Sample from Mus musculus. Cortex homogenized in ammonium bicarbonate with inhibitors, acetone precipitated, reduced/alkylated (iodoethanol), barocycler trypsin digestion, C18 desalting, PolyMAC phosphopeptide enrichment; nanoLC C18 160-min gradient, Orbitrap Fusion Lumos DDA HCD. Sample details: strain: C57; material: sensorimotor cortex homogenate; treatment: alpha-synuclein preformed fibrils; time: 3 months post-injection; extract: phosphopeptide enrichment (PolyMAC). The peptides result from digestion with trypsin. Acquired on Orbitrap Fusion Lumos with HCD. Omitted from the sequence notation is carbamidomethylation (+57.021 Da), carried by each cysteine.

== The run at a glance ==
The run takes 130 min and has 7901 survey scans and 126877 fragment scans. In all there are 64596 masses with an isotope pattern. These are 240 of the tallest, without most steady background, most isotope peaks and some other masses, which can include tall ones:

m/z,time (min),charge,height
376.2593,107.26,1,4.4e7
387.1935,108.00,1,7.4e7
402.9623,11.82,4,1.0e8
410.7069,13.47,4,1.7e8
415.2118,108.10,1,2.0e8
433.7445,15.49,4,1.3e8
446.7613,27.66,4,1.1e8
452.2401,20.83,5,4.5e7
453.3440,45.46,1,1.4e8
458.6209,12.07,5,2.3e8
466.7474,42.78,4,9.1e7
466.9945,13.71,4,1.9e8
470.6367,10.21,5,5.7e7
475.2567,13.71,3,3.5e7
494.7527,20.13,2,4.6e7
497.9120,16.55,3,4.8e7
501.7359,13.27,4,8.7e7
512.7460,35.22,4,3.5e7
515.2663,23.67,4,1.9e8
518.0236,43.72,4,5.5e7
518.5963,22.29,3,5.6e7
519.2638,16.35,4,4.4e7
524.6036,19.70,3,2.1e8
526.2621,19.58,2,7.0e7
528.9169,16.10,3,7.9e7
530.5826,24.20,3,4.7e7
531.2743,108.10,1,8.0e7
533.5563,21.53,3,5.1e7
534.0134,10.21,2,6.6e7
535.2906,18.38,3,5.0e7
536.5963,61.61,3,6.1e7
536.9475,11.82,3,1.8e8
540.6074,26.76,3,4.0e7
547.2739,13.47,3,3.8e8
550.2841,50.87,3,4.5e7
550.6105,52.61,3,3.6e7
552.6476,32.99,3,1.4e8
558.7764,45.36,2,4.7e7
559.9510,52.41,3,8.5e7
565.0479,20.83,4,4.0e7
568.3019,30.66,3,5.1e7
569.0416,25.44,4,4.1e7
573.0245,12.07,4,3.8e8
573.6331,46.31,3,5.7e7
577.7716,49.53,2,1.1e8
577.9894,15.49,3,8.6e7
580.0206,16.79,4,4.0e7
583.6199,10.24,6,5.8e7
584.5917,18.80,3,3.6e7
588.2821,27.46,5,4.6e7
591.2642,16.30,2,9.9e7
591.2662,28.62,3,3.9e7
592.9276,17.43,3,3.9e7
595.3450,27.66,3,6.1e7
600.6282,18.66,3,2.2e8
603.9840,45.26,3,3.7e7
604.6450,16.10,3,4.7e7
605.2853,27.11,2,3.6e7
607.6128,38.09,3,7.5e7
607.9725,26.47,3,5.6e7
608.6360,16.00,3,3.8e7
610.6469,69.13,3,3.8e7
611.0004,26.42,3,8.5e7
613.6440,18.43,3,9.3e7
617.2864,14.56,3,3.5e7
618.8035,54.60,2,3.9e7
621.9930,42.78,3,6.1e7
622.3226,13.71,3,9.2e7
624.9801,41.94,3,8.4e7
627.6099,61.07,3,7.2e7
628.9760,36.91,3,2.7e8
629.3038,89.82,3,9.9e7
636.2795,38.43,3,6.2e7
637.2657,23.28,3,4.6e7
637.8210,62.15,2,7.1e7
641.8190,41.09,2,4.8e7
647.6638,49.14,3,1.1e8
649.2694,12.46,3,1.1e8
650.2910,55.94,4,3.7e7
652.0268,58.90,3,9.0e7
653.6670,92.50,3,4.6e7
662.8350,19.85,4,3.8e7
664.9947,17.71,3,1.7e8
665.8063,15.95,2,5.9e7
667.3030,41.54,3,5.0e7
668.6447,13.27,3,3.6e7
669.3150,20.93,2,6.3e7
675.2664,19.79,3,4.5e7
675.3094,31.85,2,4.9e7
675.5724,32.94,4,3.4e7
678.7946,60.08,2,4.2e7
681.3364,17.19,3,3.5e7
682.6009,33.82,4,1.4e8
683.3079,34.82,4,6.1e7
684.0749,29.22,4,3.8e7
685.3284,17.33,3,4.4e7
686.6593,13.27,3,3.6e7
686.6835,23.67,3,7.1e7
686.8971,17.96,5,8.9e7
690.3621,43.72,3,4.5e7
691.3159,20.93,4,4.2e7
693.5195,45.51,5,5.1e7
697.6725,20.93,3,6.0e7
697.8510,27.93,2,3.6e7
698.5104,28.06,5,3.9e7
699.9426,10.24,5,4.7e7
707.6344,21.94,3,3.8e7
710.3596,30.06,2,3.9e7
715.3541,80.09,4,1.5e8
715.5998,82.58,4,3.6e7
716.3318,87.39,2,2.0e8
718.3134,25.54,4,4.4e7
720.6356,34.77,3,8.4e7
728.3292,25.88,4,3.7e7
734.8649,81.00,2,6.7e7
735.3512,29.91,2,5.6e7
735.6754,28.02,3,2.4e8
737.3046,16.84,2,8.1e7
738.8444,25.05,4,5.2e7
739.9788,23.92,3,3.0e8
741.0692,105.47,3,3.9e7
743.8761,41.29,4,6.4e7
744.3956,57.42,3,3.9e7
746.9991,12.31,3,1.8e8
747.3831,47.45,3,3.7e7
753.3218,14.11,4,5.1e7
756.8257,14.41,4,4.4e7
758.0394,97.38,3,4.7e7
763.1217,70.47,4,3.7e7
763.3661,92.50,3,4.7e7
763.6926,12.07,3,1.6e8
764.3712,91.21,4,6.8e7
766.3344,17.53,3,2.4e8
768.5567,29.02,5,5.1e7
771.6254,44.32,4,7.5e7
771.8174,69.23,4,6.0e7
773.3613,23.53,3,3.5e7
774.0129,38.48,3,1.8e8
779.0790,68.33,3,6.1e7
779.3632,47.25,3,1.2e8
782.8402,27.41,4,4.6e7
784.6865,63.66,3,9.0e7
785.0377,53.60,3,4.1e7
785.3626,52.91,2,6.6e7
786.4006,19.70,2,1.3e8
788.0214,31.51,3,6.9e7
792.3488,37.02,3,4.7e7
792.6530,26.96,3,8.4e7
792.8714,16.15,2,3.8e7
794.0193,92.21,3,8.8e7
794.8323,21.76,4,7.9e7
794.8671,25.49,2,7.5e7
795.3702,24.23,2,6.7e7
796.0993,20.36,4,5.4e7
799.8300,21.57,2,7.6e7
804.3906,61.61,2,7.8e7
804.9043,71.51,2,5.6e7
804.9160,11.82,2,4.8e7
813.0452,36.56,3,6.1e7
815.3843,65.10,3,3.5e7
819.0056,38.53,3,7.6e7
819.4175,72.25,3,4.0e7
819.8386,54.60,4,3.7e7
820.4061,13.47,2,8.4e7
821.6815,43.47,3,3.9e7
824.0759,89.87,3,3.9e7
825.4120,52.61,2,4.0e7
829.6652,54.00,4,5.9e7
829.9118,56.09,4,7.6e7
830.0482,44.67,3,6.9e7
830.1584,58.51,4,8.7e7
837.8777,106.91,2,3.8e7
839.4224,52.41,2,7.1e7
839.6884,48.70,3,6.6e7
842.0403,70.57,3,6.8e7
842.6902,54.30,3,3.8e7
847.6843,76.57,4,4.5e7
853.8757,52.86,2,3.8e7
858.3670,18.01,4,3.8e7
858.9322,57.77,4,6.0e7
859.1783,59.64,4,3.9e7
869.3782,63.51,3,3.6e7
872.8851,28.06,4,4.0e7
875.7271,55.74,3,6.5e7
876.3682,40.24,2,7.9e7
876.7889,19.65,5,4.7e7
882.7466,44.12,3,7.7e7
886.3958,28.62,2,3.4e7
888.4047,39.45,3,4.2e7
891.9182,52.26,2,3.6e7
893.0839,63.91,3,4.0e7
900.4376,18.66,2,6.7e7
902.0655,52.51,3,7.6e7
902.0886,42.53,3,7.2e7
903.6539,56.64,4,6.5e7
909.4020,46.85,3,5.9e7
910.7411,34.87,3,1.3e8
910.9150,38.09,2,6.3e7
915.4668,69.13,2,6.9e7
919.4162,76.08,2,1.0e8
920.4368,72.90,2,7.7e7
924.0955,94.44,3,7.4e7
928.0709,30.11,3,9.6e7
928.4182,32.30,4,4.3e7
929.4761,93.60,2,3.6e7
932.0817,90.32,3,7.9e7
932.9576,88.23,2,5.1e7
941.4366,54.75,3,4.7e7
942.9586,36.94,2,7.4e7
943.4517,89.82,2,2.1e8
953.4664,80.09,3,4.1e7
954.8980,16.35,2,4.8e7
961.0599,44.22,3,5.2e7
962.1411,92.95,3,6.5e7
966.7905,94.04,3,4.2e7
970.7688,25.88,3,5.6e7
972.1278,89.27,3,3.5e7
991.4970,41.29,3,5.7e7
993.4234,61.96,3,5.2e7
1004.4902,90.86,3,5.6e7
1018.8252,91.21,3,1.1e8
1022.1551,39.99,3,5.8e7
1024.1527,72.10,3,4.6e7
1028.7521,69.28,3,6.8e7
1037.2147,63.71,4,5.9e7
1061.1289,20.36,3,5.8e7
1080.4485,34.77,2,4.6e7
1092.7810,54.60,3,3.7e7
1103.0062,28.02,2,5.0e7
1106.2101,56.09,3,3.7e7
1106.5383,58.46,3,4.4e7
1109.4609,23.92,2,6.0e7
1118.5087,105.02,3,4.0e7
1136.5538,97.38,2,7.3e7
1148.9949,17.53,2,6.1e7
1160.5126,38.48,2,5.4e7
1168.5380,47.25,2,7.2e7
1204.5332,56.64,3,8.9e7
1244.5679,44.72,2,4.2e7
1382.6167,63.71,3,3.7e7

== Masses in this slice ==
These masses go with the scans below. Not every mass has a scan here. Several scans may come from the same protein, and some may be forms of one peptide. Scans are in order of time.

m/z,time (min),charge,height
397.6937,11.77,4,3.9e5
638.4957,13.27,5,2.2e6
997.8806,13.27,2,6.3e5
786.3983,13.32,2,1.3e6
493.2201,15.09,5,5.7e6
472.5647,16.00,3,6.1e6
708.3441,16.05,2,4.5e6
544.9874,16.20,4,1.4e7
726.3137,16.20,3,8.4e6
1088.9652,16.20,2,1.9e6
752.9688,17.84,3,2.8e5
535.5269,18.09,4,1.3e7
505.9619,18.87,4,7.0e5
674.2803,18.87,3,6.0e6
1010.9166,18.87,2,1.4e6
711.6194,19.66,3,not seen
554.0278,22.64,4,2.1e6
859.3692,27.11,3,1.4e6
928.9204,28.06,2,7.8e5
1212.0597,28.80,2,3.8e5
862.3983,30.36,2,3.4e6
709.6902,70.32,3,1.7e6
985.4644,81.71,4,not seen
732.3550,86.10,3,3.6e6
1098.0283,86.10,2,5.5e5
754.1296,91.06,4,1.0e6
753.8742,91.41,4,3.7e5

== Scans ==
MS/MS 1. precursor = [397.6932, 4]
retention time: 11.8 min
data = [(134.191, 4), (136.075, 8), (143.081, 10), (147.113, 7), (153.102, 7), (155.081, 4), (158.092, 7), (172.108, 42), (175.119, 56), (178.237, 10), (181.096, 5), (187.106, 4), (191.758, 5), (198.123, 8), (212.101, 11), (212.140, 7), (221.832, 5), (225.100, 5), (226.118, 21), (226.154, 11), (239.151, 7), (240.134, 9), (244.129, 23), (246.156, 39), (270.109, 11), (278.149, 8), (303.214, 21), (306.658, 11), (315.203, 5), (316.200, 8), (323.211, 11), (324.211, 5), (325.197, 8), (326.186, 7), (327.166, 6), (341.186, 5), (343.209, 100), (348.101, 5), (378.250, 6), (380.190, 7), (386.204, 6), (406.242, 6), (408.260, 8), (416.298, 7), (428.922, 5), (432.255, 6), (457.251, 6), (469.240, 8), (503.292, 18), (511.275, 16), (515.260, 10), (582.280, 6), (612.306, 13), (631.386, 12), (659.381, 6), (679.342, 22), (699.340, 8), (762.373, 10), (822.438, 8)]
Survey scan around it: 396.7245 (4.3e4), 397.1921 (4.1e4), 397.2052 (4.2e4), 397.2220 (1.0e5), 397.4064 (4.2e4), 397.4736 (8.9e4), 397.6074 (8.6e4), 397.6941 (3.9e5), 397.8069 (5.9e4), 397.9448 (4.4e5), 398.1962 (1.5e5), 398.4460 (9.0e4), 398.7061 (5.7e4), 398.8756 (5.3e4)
Assignment: no reliable match

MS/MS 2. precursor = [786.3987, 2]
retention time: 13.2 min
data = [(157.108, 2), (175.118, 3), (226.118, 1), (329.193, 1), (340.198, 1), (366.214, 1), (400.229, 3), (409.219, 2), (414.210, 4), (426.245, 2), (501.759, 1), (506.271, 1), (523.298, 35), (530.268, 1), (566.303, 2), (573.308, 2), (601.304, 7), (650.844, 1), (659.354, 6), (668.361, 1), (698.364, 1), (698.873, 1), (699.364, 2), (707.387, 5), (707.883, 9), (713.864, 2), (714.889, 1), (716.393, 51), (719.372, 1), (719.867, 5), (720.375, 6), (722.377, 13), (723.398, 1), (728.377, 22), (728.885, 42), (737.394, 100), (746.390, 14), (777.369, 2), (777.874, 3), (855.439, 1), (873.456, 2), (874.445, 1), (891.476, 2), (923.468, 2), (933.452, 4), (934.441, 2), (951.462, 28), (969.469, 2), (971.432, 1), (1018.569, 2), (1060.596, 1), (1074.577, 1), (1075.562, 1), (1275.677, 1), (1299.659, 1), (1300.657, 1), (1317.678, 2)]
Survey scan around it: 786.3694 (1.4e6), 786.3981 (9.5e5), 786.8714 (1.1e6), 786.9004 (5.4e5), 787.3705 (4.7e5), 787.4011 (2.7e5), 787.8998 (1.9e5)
Assignment: no reliable match

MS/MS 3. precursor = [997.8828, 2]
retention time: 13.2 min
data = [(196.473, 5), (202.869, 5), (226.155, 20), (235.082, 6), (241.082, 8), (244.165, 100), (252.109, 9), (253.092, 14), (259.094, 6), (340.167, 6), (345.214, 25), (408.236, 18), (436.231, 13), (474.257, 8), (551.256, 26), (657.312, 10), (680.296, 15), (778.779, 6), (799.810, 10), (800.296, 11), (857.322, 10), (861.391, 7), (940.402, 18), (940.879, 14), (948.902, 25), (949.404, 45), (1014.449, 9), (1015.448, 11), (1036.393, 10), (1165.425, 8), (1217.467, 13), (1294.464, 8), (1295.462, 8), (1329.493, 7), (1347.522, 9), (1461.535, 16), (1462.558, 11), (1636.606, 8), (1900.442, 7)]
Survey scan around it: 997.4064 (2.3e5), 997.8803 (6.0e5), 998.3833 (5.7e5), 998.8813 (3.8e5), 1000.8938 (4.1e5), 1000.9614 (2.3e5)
Assignment: LANHDEGS[Phospho]DDEEEETPK
ID confidence: 99%
Source protein: Coiled-coil and C2 domain-containing protein 1A (Cc2d1a, Q8K1A6)
Identified fragments: 226.16 = y2-H2O+, 241.08 = internal EE-H2O, 244.17 = y2+, 252.11 = internal NH, 253.09 = internal HD, 259.09 = internal EE, 345.21 = y3+, 408.24 = a4+, 436.23 = b4+, 474.26 = y4+, 551.26 = b5+, 680.30 = b6+, 799.81 = y14-H3PO4++, 861.39 = y7+, 948.90 = p-H3PO4++, 949.40 = p-H3PO4++ iso1, 1036.39 = b10-H3PO4+, 1165.43 = b11-H3PO4+, 1217.47 = y11-H3PO4+, 1294.46 = b12-H3PO4+, 1295.46 = b12-H3PO4+ iso1, 1461.54 = y13-H3PO4+

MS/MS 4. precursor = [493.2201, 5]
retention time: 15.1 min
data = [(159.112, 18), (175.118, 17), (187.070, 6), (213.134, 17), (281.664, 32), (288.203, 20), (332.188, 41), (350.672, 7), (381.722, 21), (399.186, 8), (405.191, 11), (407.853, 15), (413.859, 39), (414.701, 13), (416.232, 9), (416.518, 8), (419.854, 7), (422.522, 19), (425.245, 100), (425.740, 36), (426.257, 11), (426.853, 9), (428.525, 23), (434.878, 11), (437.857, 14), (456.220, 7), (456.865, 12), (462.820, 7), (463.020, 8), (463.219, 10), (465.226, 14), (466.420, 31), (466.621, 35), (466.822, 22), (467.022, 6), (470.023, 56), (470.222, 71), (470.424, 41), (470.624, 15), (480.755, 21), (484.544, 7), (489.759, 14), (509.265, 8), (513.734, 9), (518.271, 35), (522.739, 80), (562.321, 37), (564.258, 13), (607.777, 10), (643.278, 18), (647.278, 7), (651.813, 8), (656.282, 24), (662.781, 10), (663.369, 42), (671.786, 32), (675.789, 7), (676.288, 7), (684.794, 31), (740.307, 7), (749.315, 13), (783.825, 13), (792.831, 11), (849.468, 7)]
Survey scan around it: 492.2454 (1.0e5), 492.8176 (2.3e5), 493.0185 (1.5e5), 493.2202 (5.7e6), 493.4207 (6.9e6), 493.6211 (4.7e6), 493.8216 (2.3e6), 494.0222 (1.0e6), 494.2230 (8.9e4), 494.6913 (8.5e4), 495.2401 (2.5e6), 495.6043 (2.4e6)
Assignment: ERREEQTDT[Phospho]SDGESVTHHIR
ID confidence: 50%
Next best: ERREEQT[Phospho]DTSDGESVTHHIR 35%; ERREEQTDTS[Phospho]DGESVTHHIR 15%
The fragments leave the site open.
Source protein: Guanine nucleotide-binding protein-like 1 (Gnl1, P36916)
Identified fragments under the best match: 175.12 = y1+, 187.07 = internal GE, 213.13 = y3++, 281.66 = y4++, 288.20 = y2+, 332.19 = y5++, 350.67 = b5++, 381.72 = y6++, 414.70 = b6++, 416.23 = y7-H2O++, 456.22 = b7-H2O++, 465.23 = b7++, 480.76 = y8-H2O++, 489.76 = y8++, 509.27 = y9-H2O++, 513.73 = b8-H2O++, 518.27 = y9++, 522.74 = b8++, 562.32 = y4+, 564.26 = b9-H3PO4++, 607.78 = b10-H3PO4++, 663.37 = y5+, 849.47 = y7+

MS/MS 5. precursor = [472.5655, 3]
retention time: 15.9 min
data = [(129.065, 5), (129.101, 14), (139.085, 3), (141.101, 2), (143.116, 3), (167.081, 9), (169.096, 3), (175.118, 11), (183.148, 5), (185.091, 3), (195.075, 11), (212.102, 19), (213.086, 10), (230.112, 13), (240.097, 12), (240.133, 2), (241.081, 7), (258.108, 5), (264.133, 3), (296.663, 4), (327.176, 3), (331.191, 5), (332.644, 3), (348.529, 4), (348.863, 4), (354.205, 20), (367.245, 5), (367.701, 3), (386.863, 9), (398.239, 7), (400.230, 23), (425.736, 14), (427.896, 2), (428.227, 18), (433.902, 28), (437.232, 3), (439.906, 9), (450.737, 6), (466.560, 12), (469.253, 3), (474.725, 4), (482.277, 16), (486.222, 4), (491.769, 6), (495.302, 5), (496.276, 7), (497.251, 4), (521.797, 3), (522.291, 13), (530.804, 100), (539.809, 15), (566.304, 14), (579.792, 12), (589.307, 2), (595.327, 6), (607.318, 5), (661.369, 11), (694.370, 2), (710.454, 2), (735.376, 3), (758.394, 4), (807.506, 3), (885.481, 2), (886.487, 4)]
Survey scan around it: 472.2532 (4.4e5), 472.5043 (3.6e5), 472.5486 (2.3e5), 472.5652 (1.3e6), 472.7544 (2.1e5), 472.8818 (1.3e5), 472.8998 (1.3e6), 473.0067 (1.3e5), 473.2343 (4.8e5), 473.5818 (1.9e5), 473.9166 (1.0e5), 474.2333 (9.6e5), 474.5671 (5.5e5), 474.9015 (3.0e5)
Assignment: QEPLRQPS[Phospho]PQR
ID confidence: 99%
Source protein: Neuroligin-3 (Nlgn3, Q8BYM5)
Identified fragments: 175.12 = y1+, 230.11 = a2+, 240.10 = b2-H2O+, 241.08 = b2-NH3+, 258.11 = b2+, 332.64 = y5++, 367.25 = internal PLR, 367.70 = b6-H2O++, 386.86 = y9+++, 400.23 = y3+, 425.74 = y7-H3PO4++, 439.91 = p-H3PO4+++, 466.56 = p-H2O+++, 469.25 = y4-H3PO4+, 474.73 = y7++, 482.28 = y8-H3PO4++, 495.30 = internal PLRQ, 530.80 = y9-H3PO4++, 566.30 = y5-H3PO4+, 579.79 = y9++, 595.33 = y10-H3PO4++, 607.32 = b5-NH3+, 735.38 = b6-NH3+

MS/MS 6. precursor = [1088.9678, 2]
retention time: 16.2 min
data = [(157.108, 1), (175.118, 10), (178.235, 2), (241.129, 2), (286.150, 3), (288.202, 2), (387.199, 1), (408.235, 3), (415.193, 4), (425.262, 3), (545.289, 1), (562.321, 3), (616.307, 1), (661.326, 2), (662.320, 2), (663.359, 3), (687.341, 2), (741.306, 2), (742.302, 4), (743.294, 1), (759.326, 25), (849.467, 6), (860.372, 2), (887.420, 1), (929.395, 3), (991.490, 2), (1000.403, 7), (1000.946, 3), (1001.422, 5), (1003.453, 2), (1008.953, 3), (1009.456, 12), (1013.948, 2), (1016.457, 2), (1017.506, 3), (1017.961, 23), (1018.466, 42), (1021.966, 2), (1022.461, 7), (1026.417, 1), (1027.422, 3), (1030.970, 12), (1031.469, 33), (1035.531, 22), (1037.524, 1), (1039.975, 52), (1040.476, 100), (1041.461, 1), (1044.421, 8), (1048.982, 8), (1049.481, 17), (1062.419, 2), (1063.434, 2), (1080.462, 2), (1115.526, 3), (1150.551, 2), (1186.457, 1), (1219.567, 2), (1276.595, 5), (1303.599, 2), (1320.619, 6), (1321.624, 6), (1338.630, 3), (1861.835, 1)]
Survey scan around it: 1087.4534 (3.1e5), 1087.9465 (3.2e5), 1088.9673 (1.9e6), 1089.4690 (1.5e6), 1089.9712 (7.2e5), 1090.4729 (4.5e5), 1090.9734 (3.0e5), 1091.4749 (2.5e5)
Assignment: REEQTDTS[Phospho]DGESVTHHIR
ID confidence: 98%
Source protein: Guanine nucleotide-binding protein-like 1 (Gnl1, P36916)
Identified fragments: 157.11 = y1-H2O+, 175.12 = y1+, 286.15 = b2+, 288.20 = y2+, 387.20 = a3+, 408.24 = y3-NH3+, 415.19 = b3+, 425.26 = y3+, 545.29 = y4-NH3+, 562.32 = y4+, 742.30 = b6-NH3+, 759.33 = b6+, 849.47 = y7+, 860.37 = b7+, 929.40 = b8-H3PO4+, 1035.53 = y9+, 1039.98 = p-H3PO4++, 1040.48 = p-H3PO4++ iso1, 1044.42 = b9-H3PO4+, 1150.55 = y10+, 1320.62 = y12-H3PO4+, 1321.62 = y12-H3PO4+ iso1

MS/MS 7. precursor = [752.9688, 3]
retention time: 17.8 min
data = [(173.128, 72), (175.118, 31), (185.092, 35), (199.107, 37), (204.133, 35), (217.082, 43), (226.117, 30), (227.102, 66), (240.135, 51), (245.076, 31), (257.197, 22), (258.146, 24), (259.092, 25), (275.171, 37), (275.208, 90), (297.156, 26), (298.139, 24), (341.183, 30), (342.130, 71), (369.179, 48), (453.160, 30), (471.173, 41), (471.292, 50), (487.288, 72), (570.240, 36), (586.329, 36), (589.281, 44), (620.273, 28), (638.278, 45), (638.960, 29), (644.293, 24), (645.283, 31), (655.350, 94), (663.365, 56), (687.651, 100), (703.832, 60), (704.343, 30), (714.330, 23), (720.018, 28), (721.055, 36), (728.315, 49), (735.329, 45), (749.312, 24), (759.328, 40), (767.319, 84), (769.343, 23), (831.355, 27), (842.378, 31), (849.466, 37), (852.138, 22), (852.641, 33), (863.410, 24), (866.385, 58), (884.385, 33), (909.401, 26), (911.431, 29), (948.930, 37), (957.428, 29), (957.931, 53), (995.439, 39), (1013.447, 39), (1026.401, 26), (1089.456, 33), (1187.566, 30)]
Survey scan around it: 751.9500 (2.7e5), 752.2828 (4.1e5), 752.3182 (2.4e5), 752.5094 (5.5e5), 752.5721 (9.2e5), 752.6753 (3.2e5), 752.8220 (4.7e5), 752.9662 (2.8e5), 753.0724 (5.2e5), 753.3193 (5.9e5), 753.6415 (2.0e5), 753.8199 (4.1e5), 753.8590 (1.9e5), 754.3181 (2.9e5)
Compared with scan 6, the neutral mass is about 79.96 Da heavier. The peaks in common include that scan's b6+, y1+ and y7+.
Assignment: REEQTDT[Phospho]S[Phospho]DGESVTHHIR
ID confidence: 85%
Source protein: Guanine nucleotide-binding protein-like 1 (Gnl1, P36916)
Identified fragments: 175.12 = y1+, 644.29 = b5+, 663.37 = y5+, 759.33 = b6+, 849.47 = y7+

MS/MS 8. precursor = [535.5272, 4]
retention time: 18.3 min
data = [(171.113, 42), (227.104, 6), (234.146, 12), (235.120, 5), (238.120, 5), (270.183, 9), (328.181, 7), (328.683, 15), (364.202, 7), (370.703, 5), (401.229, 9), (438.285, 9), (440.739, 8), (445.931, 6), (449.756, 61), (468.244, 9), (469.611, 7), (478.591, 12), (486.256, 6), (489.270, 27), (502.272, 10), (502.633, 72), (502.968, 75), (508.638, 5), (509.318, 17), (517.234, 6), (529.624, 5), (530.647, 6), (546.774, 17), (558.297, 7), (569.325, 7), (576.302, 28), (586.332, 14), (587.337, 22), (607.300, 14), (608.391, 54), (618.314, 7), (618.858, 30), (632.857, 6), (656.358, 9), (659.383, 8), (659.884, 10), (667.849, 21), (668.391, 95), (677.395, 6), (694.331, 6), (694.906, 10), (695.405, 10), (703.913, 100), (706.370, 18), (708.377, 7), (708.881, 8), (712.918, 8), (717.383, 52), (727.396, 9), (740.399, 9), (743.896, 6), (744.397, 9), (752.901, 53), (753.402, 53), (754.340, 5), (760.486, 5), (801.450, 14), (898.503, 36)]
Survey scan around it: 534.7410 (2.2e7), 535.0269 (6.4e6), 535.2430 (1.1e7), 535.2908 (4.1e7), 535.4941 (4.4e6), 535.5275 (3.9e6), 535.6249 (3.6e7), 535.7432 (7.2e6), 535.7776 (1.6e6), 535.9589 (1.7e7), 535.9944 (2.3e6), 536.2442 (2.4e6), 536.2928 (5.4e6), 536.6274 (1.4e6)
Assignment: HPKHLSTPSSVSPEPQDPAK
ID confidence: 60%
Source protein: Rho guanine nucleotide exchange factor 12 (Arhgef12, Q8R4H2), if the peptide is right
Identified fragments: 235.12 = b2+, 328.18 = y6++, 401.23 = b7++, 449.76 = b8++, 558.30 = y5+, 801.45 = b7+, 898.50 = b8+

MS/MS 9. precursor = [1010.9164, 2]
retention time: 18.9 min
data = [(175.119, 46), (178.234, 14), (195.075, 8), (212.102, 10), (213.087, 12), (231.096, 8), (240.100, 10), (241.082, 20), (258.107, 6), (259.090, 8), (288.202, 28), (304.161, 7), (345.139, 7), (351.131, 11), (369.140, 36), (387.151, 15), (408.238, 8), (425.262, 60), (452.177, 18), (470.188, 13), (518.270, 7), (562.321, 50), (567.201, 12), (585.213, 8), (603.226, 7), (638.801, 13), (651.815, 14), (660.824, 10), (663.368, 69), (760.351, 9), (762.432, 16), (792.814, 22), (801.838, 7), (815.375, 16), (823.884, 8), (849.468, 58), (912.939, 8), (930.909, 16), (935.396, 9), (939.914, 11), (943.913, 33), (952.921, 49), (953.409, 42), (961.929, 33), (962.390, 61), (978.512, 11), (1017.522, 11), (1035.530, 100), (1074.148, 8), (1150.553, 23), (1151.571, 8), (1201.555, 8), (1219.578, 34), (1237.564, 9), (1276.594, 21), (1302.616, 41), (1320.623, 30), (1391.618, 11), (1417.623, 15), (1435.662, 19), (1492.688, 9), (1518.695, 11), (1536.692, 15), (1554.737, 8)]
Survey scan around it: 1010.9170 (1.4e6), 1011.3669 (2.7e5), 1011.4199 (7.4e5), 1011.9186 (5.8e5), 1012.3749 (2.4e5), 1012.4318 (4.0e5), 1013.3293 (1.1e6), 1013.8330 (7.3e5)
Compared with scan 6, the neutral mass is about 156.10 Da lighter. Shared peaks include scan 6's y1+, y2+, y3+, y4+, y7+, y9+ and y10+. Moved by the same mass: that scan's b3+ to 259.09 (b2+ here), b6+ to 603.23 (b5+ here).
Assignment: EEQTDTS[Phospho]DGESVTHHIR
ID confidence: 85%
Next best: EEQTDT[Phospho]SDGESVTHHIR 10%
The fragments leave the site open.
Source protein: Guanine nucleotide-binding protein-like 1 (Gnl1, P36916)
Identified fragments under the best match: 175.12 = y1+, 231.10 = a2+, 240.10 = internal EQ-H2O, 241.08 = b2-H2O+, 258.11 = internal EQ, 259.09 = b2+, 288.20 = y2+, 345.14 = internal QTD, 369.14 = b3-H2O+, 387.15 = b3+, 408.24 = y3-NH3+, 425.26 = y3+, 470.19 = b4-H2O+, 518.27 = y9++, 562.32 = y4+, 585.21 = b5-H2O+, 603.23 = b5+, 660.82 = y12-H3PO4++, 663.37 = y5+, 762.43 = y6+, 849.47 = y7+, 961.93 = p-H3PO4++, 978.51 = y8+, 1017.52 = y9-H2O+, 1035.53 = y9+, 1150.55 = y10+, 1219.58 = y11-H3PO4+, 1320.62 = y12-H3PO4+, 1435.66 = y13-H3PO4+, 1536.69 = y14-H3PO4+

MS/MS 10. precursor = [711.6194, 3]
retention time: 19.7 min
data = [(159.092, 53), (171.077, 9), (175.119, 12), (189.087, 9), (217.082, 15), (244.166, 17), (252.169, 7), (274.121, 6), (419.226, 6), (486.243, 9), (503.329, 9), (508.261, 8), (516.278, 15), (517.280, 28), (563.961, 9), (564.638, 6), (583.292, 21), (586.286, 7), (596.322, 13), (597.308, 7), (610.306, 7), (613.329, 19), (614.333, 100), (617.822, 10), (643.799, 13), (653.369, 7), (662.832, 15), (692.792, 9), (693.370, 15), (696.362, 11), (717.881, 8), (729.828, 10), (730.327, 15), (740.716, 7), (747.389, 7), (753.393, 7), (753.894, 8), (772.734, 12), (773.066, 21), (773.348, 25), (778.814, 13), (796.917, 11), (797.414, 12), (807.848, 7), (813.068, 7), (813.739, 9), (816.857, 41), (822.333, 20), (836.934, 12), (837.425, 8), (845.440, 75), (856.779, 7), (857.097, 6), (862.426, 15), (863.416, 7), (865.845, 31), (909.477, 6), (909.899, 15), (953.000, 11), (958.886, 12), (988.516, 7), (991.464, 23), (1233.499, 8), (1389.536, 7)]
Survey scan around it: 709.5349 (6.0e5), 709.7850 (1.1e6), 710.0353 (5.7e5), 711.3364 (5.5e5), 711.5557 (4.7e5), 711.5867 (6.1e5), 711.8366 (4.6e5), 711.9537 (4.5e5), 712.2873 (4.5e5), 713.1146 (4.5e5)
Assignment: TDWSSGDASRPSSDSADS[Phospho]PK
ID confidence: 65%
Next best: TDWSSGDASRPSSDS[Phospho]ADSPK 15%
The fragments leave the site open.
Source protein: Rho guanine nucleotide exchange factor 12 (Arhgef12, Q8R4H2), if the peptide is right
Identified fragments under the best match: 159.09 = immonium W, 189.09 = a2+, 217.08 = b2+, 244.17 = y2+, 586.29 = y6-H3PO4+, 643.80 = y13-H3PO4++, 692.79 = y13++, 729.83 = y15-H3PO4++, 730.33 = y15-H3PO4++ iso1, 773.35 = y16-H3PO4++, 778.81 = y15++, 816.86 = y17-H3PO4++, 822.33 = y16++, 865.85 = y17++, 909.90 = y18-H3PO4++, 958.89 = y18++

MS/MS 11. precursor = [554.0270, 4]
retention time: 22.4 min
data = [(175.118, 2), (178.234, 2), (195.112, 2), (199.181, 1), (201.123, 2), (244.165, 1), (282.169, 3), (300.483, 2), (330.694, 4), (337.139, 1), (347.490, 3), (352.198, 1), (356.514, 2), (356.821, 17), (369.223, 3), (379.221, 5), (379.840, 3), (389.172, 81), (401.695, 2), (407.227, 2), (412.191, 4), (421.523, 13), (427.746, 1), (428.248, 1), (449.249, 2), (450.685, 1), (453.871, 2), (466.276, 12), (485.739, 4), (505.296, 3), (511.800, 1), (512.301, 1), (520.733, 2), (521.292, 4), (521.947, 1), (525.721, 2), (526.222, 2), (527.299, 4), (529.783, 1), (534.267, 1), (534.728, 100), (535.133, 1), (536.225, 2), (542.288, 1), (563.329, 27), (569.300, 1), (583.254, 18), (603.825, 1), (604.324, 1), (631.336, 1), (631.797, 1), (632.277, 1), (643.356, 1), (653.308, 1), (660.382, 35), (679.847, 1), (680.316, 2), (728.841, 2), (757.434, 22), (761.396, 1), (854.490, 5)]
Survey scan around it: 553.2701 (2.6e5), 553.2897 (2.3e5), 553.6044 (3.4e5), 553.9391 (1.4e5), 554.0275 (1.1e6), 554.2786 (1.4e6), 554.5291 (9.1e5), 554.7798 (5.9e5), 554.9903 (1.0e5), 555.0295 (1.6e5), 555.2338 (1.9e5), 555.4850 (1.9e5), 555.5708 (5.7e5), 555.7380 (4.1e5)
Assignment: GARECMPHHPVSPSEPRLR
ID confidence: 60%
Source protein: Predicted gene, 17455 (Gm17455, G3UW87), if the peptide is right
Identified fragments: 175.12 = y1+, 379.22 = y6++, 427.75 = y7++, 428.25 = y7++ iso1, 453.87 = b12+++, 511.80 = y9-H2O++, 512.30 = y9-H2O++ iso1, 680.32 = b12++, 728.84 = b13++, 757.43 = y6+, 854.49 = y7+

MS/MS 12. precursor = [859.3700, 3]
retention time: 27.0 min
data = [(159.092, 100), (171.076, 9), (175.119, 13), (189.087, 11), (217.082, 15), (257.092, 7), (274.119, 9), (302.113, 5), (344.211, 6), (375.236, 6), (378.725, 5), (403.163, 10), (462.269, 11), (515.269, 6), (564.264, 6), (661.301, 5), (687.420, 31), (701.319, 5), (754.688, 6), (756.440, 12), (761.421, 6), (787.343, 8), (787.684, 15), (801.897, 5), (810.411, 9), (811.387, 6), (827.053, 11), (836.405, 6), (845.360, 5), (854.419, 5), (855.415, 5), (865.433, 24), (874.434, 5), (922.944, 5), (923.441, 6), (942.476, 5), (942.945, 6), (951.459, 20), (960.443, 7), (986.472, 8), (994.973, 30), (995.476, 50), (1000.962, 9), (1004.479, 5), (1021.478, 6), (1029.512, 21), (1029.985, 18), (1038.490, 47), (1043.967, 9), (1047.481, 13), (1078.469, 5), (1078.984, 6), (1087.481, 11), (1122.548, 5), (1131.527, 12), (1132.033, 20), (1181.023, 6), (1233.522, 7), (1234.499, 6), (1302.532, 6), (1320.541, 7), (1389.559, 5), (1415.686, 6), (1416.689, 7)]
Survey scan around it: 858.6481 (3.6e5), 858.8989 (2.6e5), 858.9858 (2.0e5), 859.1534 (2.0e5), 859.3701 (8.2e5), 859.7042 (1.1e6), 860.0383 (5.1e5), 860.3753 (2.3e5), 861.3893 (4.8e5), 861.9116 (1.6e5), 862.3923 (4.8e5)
Assignment: TDWSSGDASRPSSDSADS[Phospho]PKSSLR
ID confidence: 99%
Source protein: Rho guanine nucleotide exchange factor 12 (Arhgef12, Q8R4H2)
Identified fragments: 159.09 = immonium W, 175.12 = y1+, 189.09 = a2+, 217.08 = b2+, 274.12 = internal WS, 302.11 = internal DW, 344.21 = y6++, 375.24 = y3+, 378.73 = y7-H3PO4++, 403.16 = b3+, 462.27 = y4+, 515.27 = y10-H3PO4++, 564.26 = y10++, 687.42 = y6+, 756.44 = y7-H3PO4+, 787.34 = y22+++, 836.41 = y7-H2O+, 854.42 = y7+, 855.42 = y7+ iso1, 865.43 = y17-H3PO4++, 922.94 = y18-H3PO4++, 923.44 = y18-H3PO4++ iso1, 951.46 = y19-H3PO4++, 994.97 = y20-H3PO4++, 995.48 = y20-H3PO4++ iso1, 1038.49 = y21-H3PO4++, 1043.97 = y20++, 1078.47 = y21-H2O++, 1078.98 = y21-NH3++, 1087.48 = y21++, 1131.53 = y22-H3PO4++, 1132.03 = y22-H3PO4++ iso1, 1415.69 = y14-H3PO4+, 1416.69 = y14-H3PO4+ iso1

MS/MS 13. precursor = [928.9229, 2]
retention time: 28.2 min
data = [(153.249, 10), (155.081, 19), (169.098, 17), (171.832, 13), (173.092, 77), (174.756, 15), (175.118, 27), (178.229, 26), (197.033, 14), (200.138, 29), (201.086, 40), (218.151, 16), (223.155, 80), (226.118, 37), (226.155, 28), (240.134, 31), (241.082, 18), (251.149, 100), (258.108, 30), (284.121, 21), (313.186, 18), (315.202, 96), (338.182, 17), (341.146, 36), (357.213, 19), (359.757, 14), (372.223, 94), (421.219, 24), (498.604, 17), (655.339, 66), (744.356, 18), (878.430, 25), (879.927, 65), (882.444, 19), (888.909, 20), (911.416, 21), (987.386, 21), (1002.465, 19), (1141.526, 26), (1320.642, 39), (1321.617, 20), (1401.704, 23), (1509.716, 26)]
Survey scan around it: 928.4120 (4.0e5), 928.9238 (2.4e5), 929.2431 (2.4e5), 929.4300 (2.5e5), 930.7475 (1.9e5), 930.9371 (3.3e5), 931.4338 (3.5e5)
Assignment: HLSTPSSVS[Phospho]PEPQDPAK
ID confidence: 45%
Next best: HLSTPSS[Phospho]VSPEPQDPAK 25%; HLSTPS[Phospho]SVSPEPQDPAK 10%; HLST[Phospho]PSSVSPEPQDPAK 10%
The fragments leave the site open.
Source protein: Rho guanine nucleotide exchange factor 12 (Arhgef12, Q8R4H2)
Identified fragments under the best match: 200.14 = y2-H2O+, 218.15 = y2+, 223.16 = a2+, 251.15 = b2+, 284.12 = internal DPA, 315.20 = y3+, 338.18 = b3+, 341.15 = internal PQD, 421.22 = b4-H2O+, 655.34 = y6+, 878.43 = b9-H3PO4+, 879.93 = p-H3PO4++, 1320.64 = y13-H3PO4+

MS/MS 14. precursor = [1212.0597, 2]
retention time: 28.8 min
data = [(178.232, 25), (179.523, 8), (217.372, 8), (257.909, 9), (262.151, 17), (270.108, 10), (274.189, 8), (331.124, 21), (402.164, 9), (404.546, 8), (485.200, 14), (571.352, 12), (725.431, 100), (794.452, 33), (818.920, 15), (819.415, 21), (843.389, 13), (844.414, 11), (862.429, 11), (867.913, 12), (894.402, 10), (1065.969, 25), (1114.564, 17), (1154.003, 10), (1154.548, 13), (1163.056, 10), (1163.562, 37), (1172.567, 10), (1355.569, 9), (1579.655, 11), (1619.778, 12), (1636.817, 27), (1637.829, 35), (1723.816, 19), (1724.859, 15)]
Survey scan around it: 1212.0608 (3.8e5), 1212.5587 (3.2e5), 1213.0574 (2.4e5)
Assignment: SQDATVSPGSEQSEKS[Phospho]PGPIVSR
ID confidence: 90%
Source protein: Zinc finger C3HC-type protein 1 (Zc3hc1, Q80YV2)
Identified fragments: 262.15 = y2+, 331.12 = b3+, 402.16 = b4+, 485.20 = b5-H2O+, 571.35 = y5+, 725.43 = y7+, 794.45 = y8-H3PO4+, 818.92 = y16-H3PO4++, 819.42 = y16-H3PO4++ iso1, 843.39 = b9+, 862.43 = y17-H3PO4++, 867.91 = y16++, 1163.06 = p-H3PO4++, 1636.82 = y16-H3PO4+, 1637.83 = y16-H3PO4+ iso1

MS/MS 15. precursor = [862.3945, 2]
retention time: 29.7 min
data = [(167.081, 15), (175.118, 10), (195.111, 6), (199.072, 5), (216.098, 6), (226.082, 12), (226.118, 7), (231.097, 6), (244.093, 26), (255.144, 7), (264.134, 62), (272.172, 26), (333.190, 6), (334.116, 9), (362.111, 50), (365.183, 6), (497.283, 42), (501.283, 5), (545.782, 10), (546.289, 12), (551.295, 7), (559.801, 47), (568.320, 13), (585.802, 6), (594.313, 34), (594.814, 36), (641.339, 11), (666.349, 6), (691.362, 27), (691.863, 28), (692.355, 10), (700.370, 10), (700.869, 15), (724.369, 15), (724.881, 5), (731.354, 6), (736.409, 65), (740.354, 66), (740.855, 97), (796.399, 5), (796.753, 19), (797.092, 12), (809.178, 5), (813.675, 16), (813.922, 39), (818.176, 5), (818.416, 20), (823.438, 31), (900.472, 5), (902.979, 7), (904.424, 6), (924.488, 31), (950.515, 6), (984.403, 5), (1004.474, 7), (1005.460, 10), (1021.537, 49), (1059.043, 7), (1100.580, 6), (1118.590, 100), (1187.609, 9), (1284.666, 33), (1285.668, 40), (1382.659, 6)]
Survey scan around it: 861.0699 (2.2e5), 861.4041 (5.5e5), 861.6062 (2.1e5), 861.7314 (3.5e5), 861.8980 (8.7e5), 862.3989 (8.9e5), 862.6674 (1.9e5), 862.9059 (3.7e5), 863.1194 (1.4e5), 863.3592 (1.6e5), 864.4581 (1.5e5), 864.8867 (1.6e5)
Assignment: SQQPPECGSQQPQPR
ID confidence: 35%
Source protein: Isoform 2 of Low-density lipoprotein receptor class A domain-containing protein 3 (Ldlrad3, A2AR95-2), if the peptide is right
Identified fragments: 175.12 = y1+, 199.07 = b2-NH3+, 216.10 = b2+, 255.14 = y2-NH3+, 272.17 = y2+, 497.28 = y4+

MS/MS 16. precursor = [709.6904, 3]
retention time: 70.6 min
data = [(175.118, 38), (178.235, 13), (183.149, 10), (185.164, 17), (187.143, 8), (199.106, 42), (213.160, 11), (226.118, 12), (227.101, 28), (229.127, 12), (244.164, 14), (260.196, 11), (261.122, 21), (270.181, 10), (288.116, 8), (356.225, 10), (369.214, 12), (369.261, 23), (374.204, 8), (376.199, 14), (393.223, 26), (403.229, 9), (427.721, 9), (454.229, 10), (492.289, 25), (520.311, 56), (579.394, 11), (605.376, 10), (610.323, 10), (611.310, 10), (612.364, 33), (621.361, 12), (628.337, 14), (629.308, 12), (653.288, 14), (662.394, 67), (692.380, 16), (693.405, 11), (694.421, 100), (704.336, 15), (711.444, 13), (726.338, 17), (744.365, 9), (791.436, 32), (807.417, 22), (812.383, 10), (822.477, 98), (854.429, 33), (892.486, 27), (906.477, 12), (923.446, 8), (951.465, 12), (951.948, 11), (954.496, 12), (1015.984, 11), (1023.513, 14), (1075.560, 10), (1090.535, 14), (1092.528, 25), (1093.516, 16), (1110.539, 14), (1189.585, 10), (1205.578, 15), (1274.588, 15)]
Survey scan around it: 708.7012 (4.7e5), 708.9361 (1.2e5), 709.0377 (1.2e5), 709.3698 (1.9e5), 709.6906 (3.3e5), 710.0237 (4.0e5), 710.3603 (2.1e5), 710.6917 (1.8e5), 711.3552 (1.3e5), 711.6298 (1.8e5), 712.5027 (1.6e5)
Assignment: VIRPLDQPSS[Phospho]FDATPYIK
ID confidence: 70%
Next best: VIRPLDQPS[Phospho]SFDATPYIK 30%
The fragments leave the site open.
Source protein: Cullin-associated NEDD8-dissociated protein 1 (Cand1, Q6ZQ38)
Identified fragments under the best match: 185.16 = a2+, 213.16 = b2+, 260.20 = y2+, 288.12 = internal DAT, 369.26 = b3+, 374.20 = internal PYI, 403.23 = b7-NH3++, 454.23 = internal PLDQ, 520.31 = y4+, 579.39 = b5+, 621.36 = y5+, 653.29 = y11++, 694.42 = b6+, 807.42 = y7+, 822.48 = b7+, 954.50 = y8+, 1023.51 = y9-H3PO4+, 1110.54 = y10-H3PO4+

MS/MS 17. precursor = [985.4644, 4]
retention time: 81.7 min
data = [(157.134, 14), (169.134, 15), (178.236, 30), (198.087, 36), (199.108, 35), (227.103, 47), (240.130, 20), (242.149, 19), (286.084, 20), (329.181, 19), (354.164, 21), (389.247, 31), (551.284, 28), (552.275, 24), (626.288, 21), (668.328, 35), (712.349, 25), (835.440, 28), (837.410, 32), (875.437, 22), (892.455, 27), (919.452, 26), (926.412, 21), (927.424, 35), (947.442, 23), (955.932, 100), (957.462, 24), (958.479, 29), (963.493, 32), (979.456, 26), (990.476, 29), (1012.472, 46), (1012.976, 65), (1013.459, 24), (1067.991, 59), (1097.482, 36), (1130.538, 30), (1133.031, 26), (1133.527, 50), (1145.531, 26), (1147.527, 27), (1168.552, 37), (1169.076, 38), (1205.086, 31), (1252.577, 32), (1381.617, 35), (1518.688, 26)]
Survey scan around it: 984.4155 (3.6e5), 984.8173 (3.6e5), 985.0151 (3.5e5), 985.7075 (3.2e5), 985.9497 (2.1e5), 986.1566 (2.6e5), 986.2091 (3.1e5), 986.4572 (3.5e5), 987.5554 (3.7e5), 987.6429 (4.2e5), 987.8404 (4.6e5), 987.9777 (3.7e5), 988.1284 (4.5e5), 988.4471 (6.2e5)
Assignment: GT[Phospho]GAPELGTAPEEELAALQLGPTHHECEAGPPHDTLR
ID confidence: 45%
Next best: GTGAPELGT[Phospho]APEEELAALQLGPTHHECEAGPPHDTLR 45%
The fragments leave the site open.
Source protein: Neuroligin-3 (Nlgn3, Q8BYM5)
Identified fragments under the best match: 198.09 = b3-H3PO4+, 199.11 = internal PT, 227.10 = internal PE, 242.15 = internal LQ, 389.25 = y3+, 835.44 = y7+, 837.41 = b10-H3PO4+, 875.44 = y8-NH3+, 892.46 = y8+, 927.42 = y16++, 955.93 = y17++, 963.49 = y9+, 1012.47 = y18++, 1012.98 = y18++ iso1, 1067.99 = y19-NH3++, 1133.03 = y20++, 1133.53 = y20++ iso1, 1168.55 = y21++, 1252.58 = y11+, 1381.62 = y12+, 1518.69 = y13+

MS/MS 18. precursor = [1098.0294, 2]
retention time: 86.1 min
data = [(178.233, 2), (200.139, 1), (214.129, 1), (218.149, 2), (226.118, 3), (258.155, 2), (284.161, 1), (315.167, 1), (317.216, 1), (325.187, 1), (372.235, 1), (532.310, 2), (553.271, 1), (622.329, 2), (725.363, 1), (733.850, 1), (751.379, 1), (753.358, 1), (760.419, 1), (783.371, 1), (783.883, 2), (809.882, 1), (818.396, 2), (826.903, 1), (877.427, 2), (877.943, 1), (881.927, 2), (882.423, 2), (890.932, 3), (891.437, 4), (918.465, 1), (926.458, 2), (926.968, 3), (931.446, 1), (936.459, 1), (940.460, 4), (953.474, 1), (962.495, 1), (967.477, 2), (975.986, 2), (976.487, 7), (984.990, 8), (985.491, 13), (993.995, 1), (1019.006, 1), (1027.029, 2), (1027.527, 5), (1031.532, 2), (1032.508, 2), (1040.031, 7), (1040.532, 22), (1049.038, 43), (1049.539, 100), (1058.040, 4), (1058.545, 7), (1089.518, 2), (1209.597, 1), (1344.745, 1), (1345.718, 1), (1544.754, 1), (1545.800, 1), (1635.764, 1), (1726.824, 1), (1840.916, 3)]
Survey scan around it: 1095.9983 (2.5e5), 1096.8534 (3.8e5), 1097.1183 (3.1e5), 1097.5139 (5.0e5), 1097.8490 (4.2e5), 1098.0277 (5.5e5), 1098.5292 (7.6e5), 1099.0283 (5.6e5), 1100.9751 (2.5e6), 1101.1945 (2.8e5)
Assignment: RTPS[Phospho]EAERWLEEVSQVAK
ID confidence: 85%
Next best: RT[Phospho]PSEAERWLEEVSQVAK 15%
The fragments leave the site open.
Source protein: Numb-like protein (Numbl, O08919)
Identified fragments under the best match: 200.14 = y2-H2O+, 218.15 = y2+, 258.16 = b2+, 315.17 = internal VSQ, 317.22 = y3+, 532.31 = y5+, 553.27 = b5-H3PO4+, 733.85 = b12-H3PO4++, 753.36 = b7-H3PO4+, 760.42 = y7+, 826.90 = b14-H3PO4++, 890.93 = b15-H3PO4++, 891.44 = b15-H3PO4++ iso1, 940.46 = b16-H3PO4++, 975.99 = b17-H3PO4++, 1049.04 = p-H3PO4++, 1049.54 = p-H3PO4++ iso1, 1089.52 = p-NH3++, 1344.75 = y11+

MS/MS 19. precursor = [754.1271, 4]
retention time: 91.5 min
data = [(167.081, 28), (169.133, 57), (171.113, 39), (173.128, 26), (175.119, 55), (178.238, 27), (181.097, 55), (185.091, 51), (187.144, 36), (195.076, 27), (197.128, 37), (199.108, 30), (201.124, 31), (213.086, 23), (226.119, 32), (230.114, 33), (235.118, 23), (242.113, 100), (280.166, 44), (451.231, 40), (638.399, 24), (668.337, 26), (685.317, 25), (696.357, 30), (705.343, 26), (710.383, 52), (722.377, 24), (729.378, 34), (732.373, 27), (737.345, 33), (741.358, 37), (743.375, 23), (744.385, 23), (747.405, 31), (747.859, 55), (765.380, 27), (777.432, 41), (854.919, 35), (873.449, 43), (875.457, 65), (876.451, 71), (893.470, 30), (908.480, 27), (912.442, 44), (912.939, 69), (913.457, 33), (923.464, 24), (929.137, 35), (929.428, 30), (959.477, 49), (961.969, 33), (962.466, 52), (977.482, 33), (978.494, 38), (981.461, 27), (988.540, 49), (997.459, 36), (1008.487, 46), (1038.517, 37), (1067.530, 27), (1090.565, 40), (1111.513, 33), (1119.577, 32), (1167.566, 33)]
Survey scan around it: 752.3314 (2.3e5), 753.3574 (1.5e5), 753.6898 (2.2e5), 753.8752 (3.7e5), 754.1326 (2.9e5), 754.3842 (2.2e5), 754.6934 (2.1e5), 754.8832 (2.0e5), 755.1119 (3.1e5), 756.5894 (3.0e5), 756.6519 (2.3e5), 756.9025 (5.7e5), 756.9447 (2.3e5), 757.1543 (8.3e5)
Assignment: VKEYQVETIVDTLCTNMLSDKEQLR as its M+1 isotope
ID confidence: 80%
Source protein: Cullin-associated NEDD8-dissociated protein 1 (Cand1, Q6ZQ38), if the peptide is right
Identified fragments: 175.12 = y1+, 747.41 = b6+, 747.86 = y12++, 854.92 = y14++, 875.46 = y7+, 876.45 = b7+, 912.44 = y15++, 912.94 = y15++ iso1, 959.48 = b8-H2O+, 961.97 = y16++, 962.47 = y16++ iso1, 977.48 = b8+, 988.54 = y8+, 1090.57 = b9+, 1119.58 = y9+

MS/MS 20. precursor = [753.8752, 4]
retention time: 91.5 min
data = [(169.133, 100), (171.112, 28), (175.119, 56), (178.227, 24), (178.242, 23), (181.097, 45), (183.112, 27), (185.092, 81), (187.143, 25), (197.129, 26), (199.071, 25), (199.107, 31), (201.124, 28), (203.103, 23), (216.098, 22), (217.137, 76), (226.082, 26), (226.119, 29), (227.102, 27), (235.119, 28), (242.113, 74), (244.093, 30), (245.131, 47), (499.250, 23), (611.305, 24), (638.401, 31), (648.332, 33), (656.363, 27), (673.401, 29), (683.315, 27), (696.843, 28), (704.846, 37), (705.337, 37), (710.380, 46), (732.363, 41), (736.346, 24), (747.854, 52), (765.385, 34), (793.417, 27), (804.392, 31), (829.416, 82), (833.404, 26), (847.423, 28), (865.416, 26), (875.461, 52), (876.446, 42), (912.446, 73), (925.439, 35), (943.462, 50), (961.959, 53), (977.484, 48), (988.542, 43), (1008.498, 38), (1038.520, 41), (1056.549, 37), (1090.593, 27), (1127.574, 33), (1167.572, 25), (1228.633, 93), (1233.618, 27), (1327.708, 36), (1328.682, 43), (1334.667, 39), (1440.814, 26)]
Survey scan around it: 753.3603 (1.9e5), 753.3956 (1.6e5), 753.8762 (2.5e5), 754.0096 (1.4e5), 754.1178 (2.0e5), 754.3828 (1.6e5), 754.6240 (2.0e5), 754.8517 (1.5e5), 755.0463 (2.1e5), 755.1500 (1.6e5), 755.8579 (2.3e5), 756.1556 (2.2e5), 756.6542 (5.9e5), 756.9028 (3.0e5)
Assignment: VKEYQVETIVDTLCTNMLSDKEQLR
ID confidence: 90%
Source protein: Cullin-associated NEDD8-dissociated protein 1 (Cand1, Q6ZQ38)
Identified fragments: 175.12 = y1+, 648.33 = b5+, 656.36 = y5-NH3+, 673.40 = y5+, 747.85 = y12++, 804.39 = y13++, 875.46 = y7+, 876.45 = b7+, 912.45 = y15++, 961.96 = y16++, 977.48 = b8+, 988.54 = y8+, 1090.59 = b9+, 1233.62 = y10+, 1334.67 = y11+
Apparently also in the isolation window: LMNESLMLVTALNPHIGYDK (3+, m/z 753.72): 245.13 = b2+, 732.36 = y6+, 829.42 = y7+, 943.46 = y8+, 1056.55 = y9+, 1228.63 = y11+

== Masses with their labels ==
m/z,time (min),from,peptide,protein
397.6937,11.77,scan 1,unlabelled,-
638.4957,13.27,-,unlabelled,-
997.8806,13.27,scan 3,LANHDEGS[Phospho]DDEEEETPK,Cc2d1a
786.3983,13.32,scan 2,unlabelled,-
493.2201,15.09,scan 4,ERREEQTDT[Phospho]SDGESVTHHIR (site uncertain),Gnl1
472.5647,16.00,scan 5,QEPLRQPS[Phospho]PQR,Nlgn3
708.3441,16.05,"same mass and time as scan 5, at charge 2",QEPLRQPS[Phospho]PQR,Nlgn3
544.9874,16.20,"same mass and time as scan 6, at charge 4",REEQTDTS[Phospho]DGESVTHHIR,Gnl1
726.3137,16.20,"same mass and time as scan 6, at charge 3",REEQTDTS[Phospho]DGESVTHHIR,Gnl1
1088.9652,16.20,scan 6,REEQTDTS[Phospho]DGESVTHHIR,Gnl1
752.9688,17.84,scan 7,REEQTDT[Phospho]S[Phospho]DGESVTHHIR,Gnl1
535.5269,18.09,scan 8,HPKHLSTPSSVSPEPQDPAK (uncertain),"Arhgef12, if the peptide is right"
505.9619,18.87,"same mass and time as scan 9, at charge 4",EEQTDTS[Phospho]DGESVTHHIR (site uncertain),Gnl1
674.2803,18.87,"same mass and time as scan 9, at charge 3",EEQTDTS[Phospho]DGESVTHHIR (site uncertain),Gnl1
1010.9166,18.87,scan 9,EEQTDTS[Phospho]DGESVTHHIR (site uncertain),Gnl1
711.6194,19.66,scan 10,TDWSSGDASRPSSDSADS[Phospho]PK (uncertain),"Arhgef12, if the peptide is right"
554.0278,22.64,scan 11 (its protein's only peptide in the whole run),GARECMPHHPVSPSEPRLR (uncertain),"Predicted gene, 17455 (G3UW87), if the peptide is right (rests on one peptide)"
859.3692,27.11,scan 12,TDWSSGDASRPSSDSADS[Phospho]PKSSLR,Arhgef12
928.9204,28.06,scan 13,HLSTPSSVS[Phospho]PEPQDPAK (site uncertain),Arhgef12
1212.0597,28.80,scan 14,SQDATVSPGSEQSEKS[Phospho]PGPIVSR,Zc3hc1
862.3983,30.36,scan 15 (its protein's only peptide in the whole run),SQQPPECGSQQPQPR (only a guess),"Ldlrad3, if the peptide is right (rests on one peptide)"
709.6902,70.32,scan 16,VIRPLDQPSS[Phospho]FDATPYIK (site uncertain),Cand1
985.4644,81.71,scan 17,GT[Phospho]GAPELGTAPEEELAALQLGPTHHECEAGPPHDTLR (site uncertain),Nlgn3
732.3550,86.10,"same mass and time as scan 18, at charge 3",RTPS[Phospho]EAERWLEEVSQVAK (site uncertain),Numbl
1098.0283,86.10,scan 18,RTPS[Phospho]EAERWLEEVSQVAK (site uncertain),Numbl
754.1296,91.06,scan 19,VKEYQVETIVDTLCTNMLSDKEQLR as its M+1 isotope (uncertain),"Cand1, if the peptide is right"
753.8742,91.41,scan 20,VKEYQVETIVDTLCTNMLSDKEQLR,Cand1

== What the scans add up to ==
- Scans 4, 6, 7 and 9: 3 peptides of Guanine nucleotide-binding protein-like 1 (Gnl1, P36916). These scans cover residues 42-61 of its 607 residues.
- Scans 5 and 17: 2 peptides of Neuroligin-3 (Nlgn3, Q8BYM5). These scans cover residues 715-762 of its 825 residues.
- Scans 12 and 13: 2 peptides of Rho guanine nucleotide exchange factor 12 (Arhgef12, Q8R4H2). These scans cover residues 292-315 and 629-645 of its 1543 residues. Scans 8 and 10 may belong here too.
- Scans 16 and 20: 2 peptides of Cullin-associated NEDD8-dissociated protein 1 (Cand1, Q6ZQ38). These scans cover residues 79-103 and 549-566 of its 1230 residues. Scan 19 may belong here too.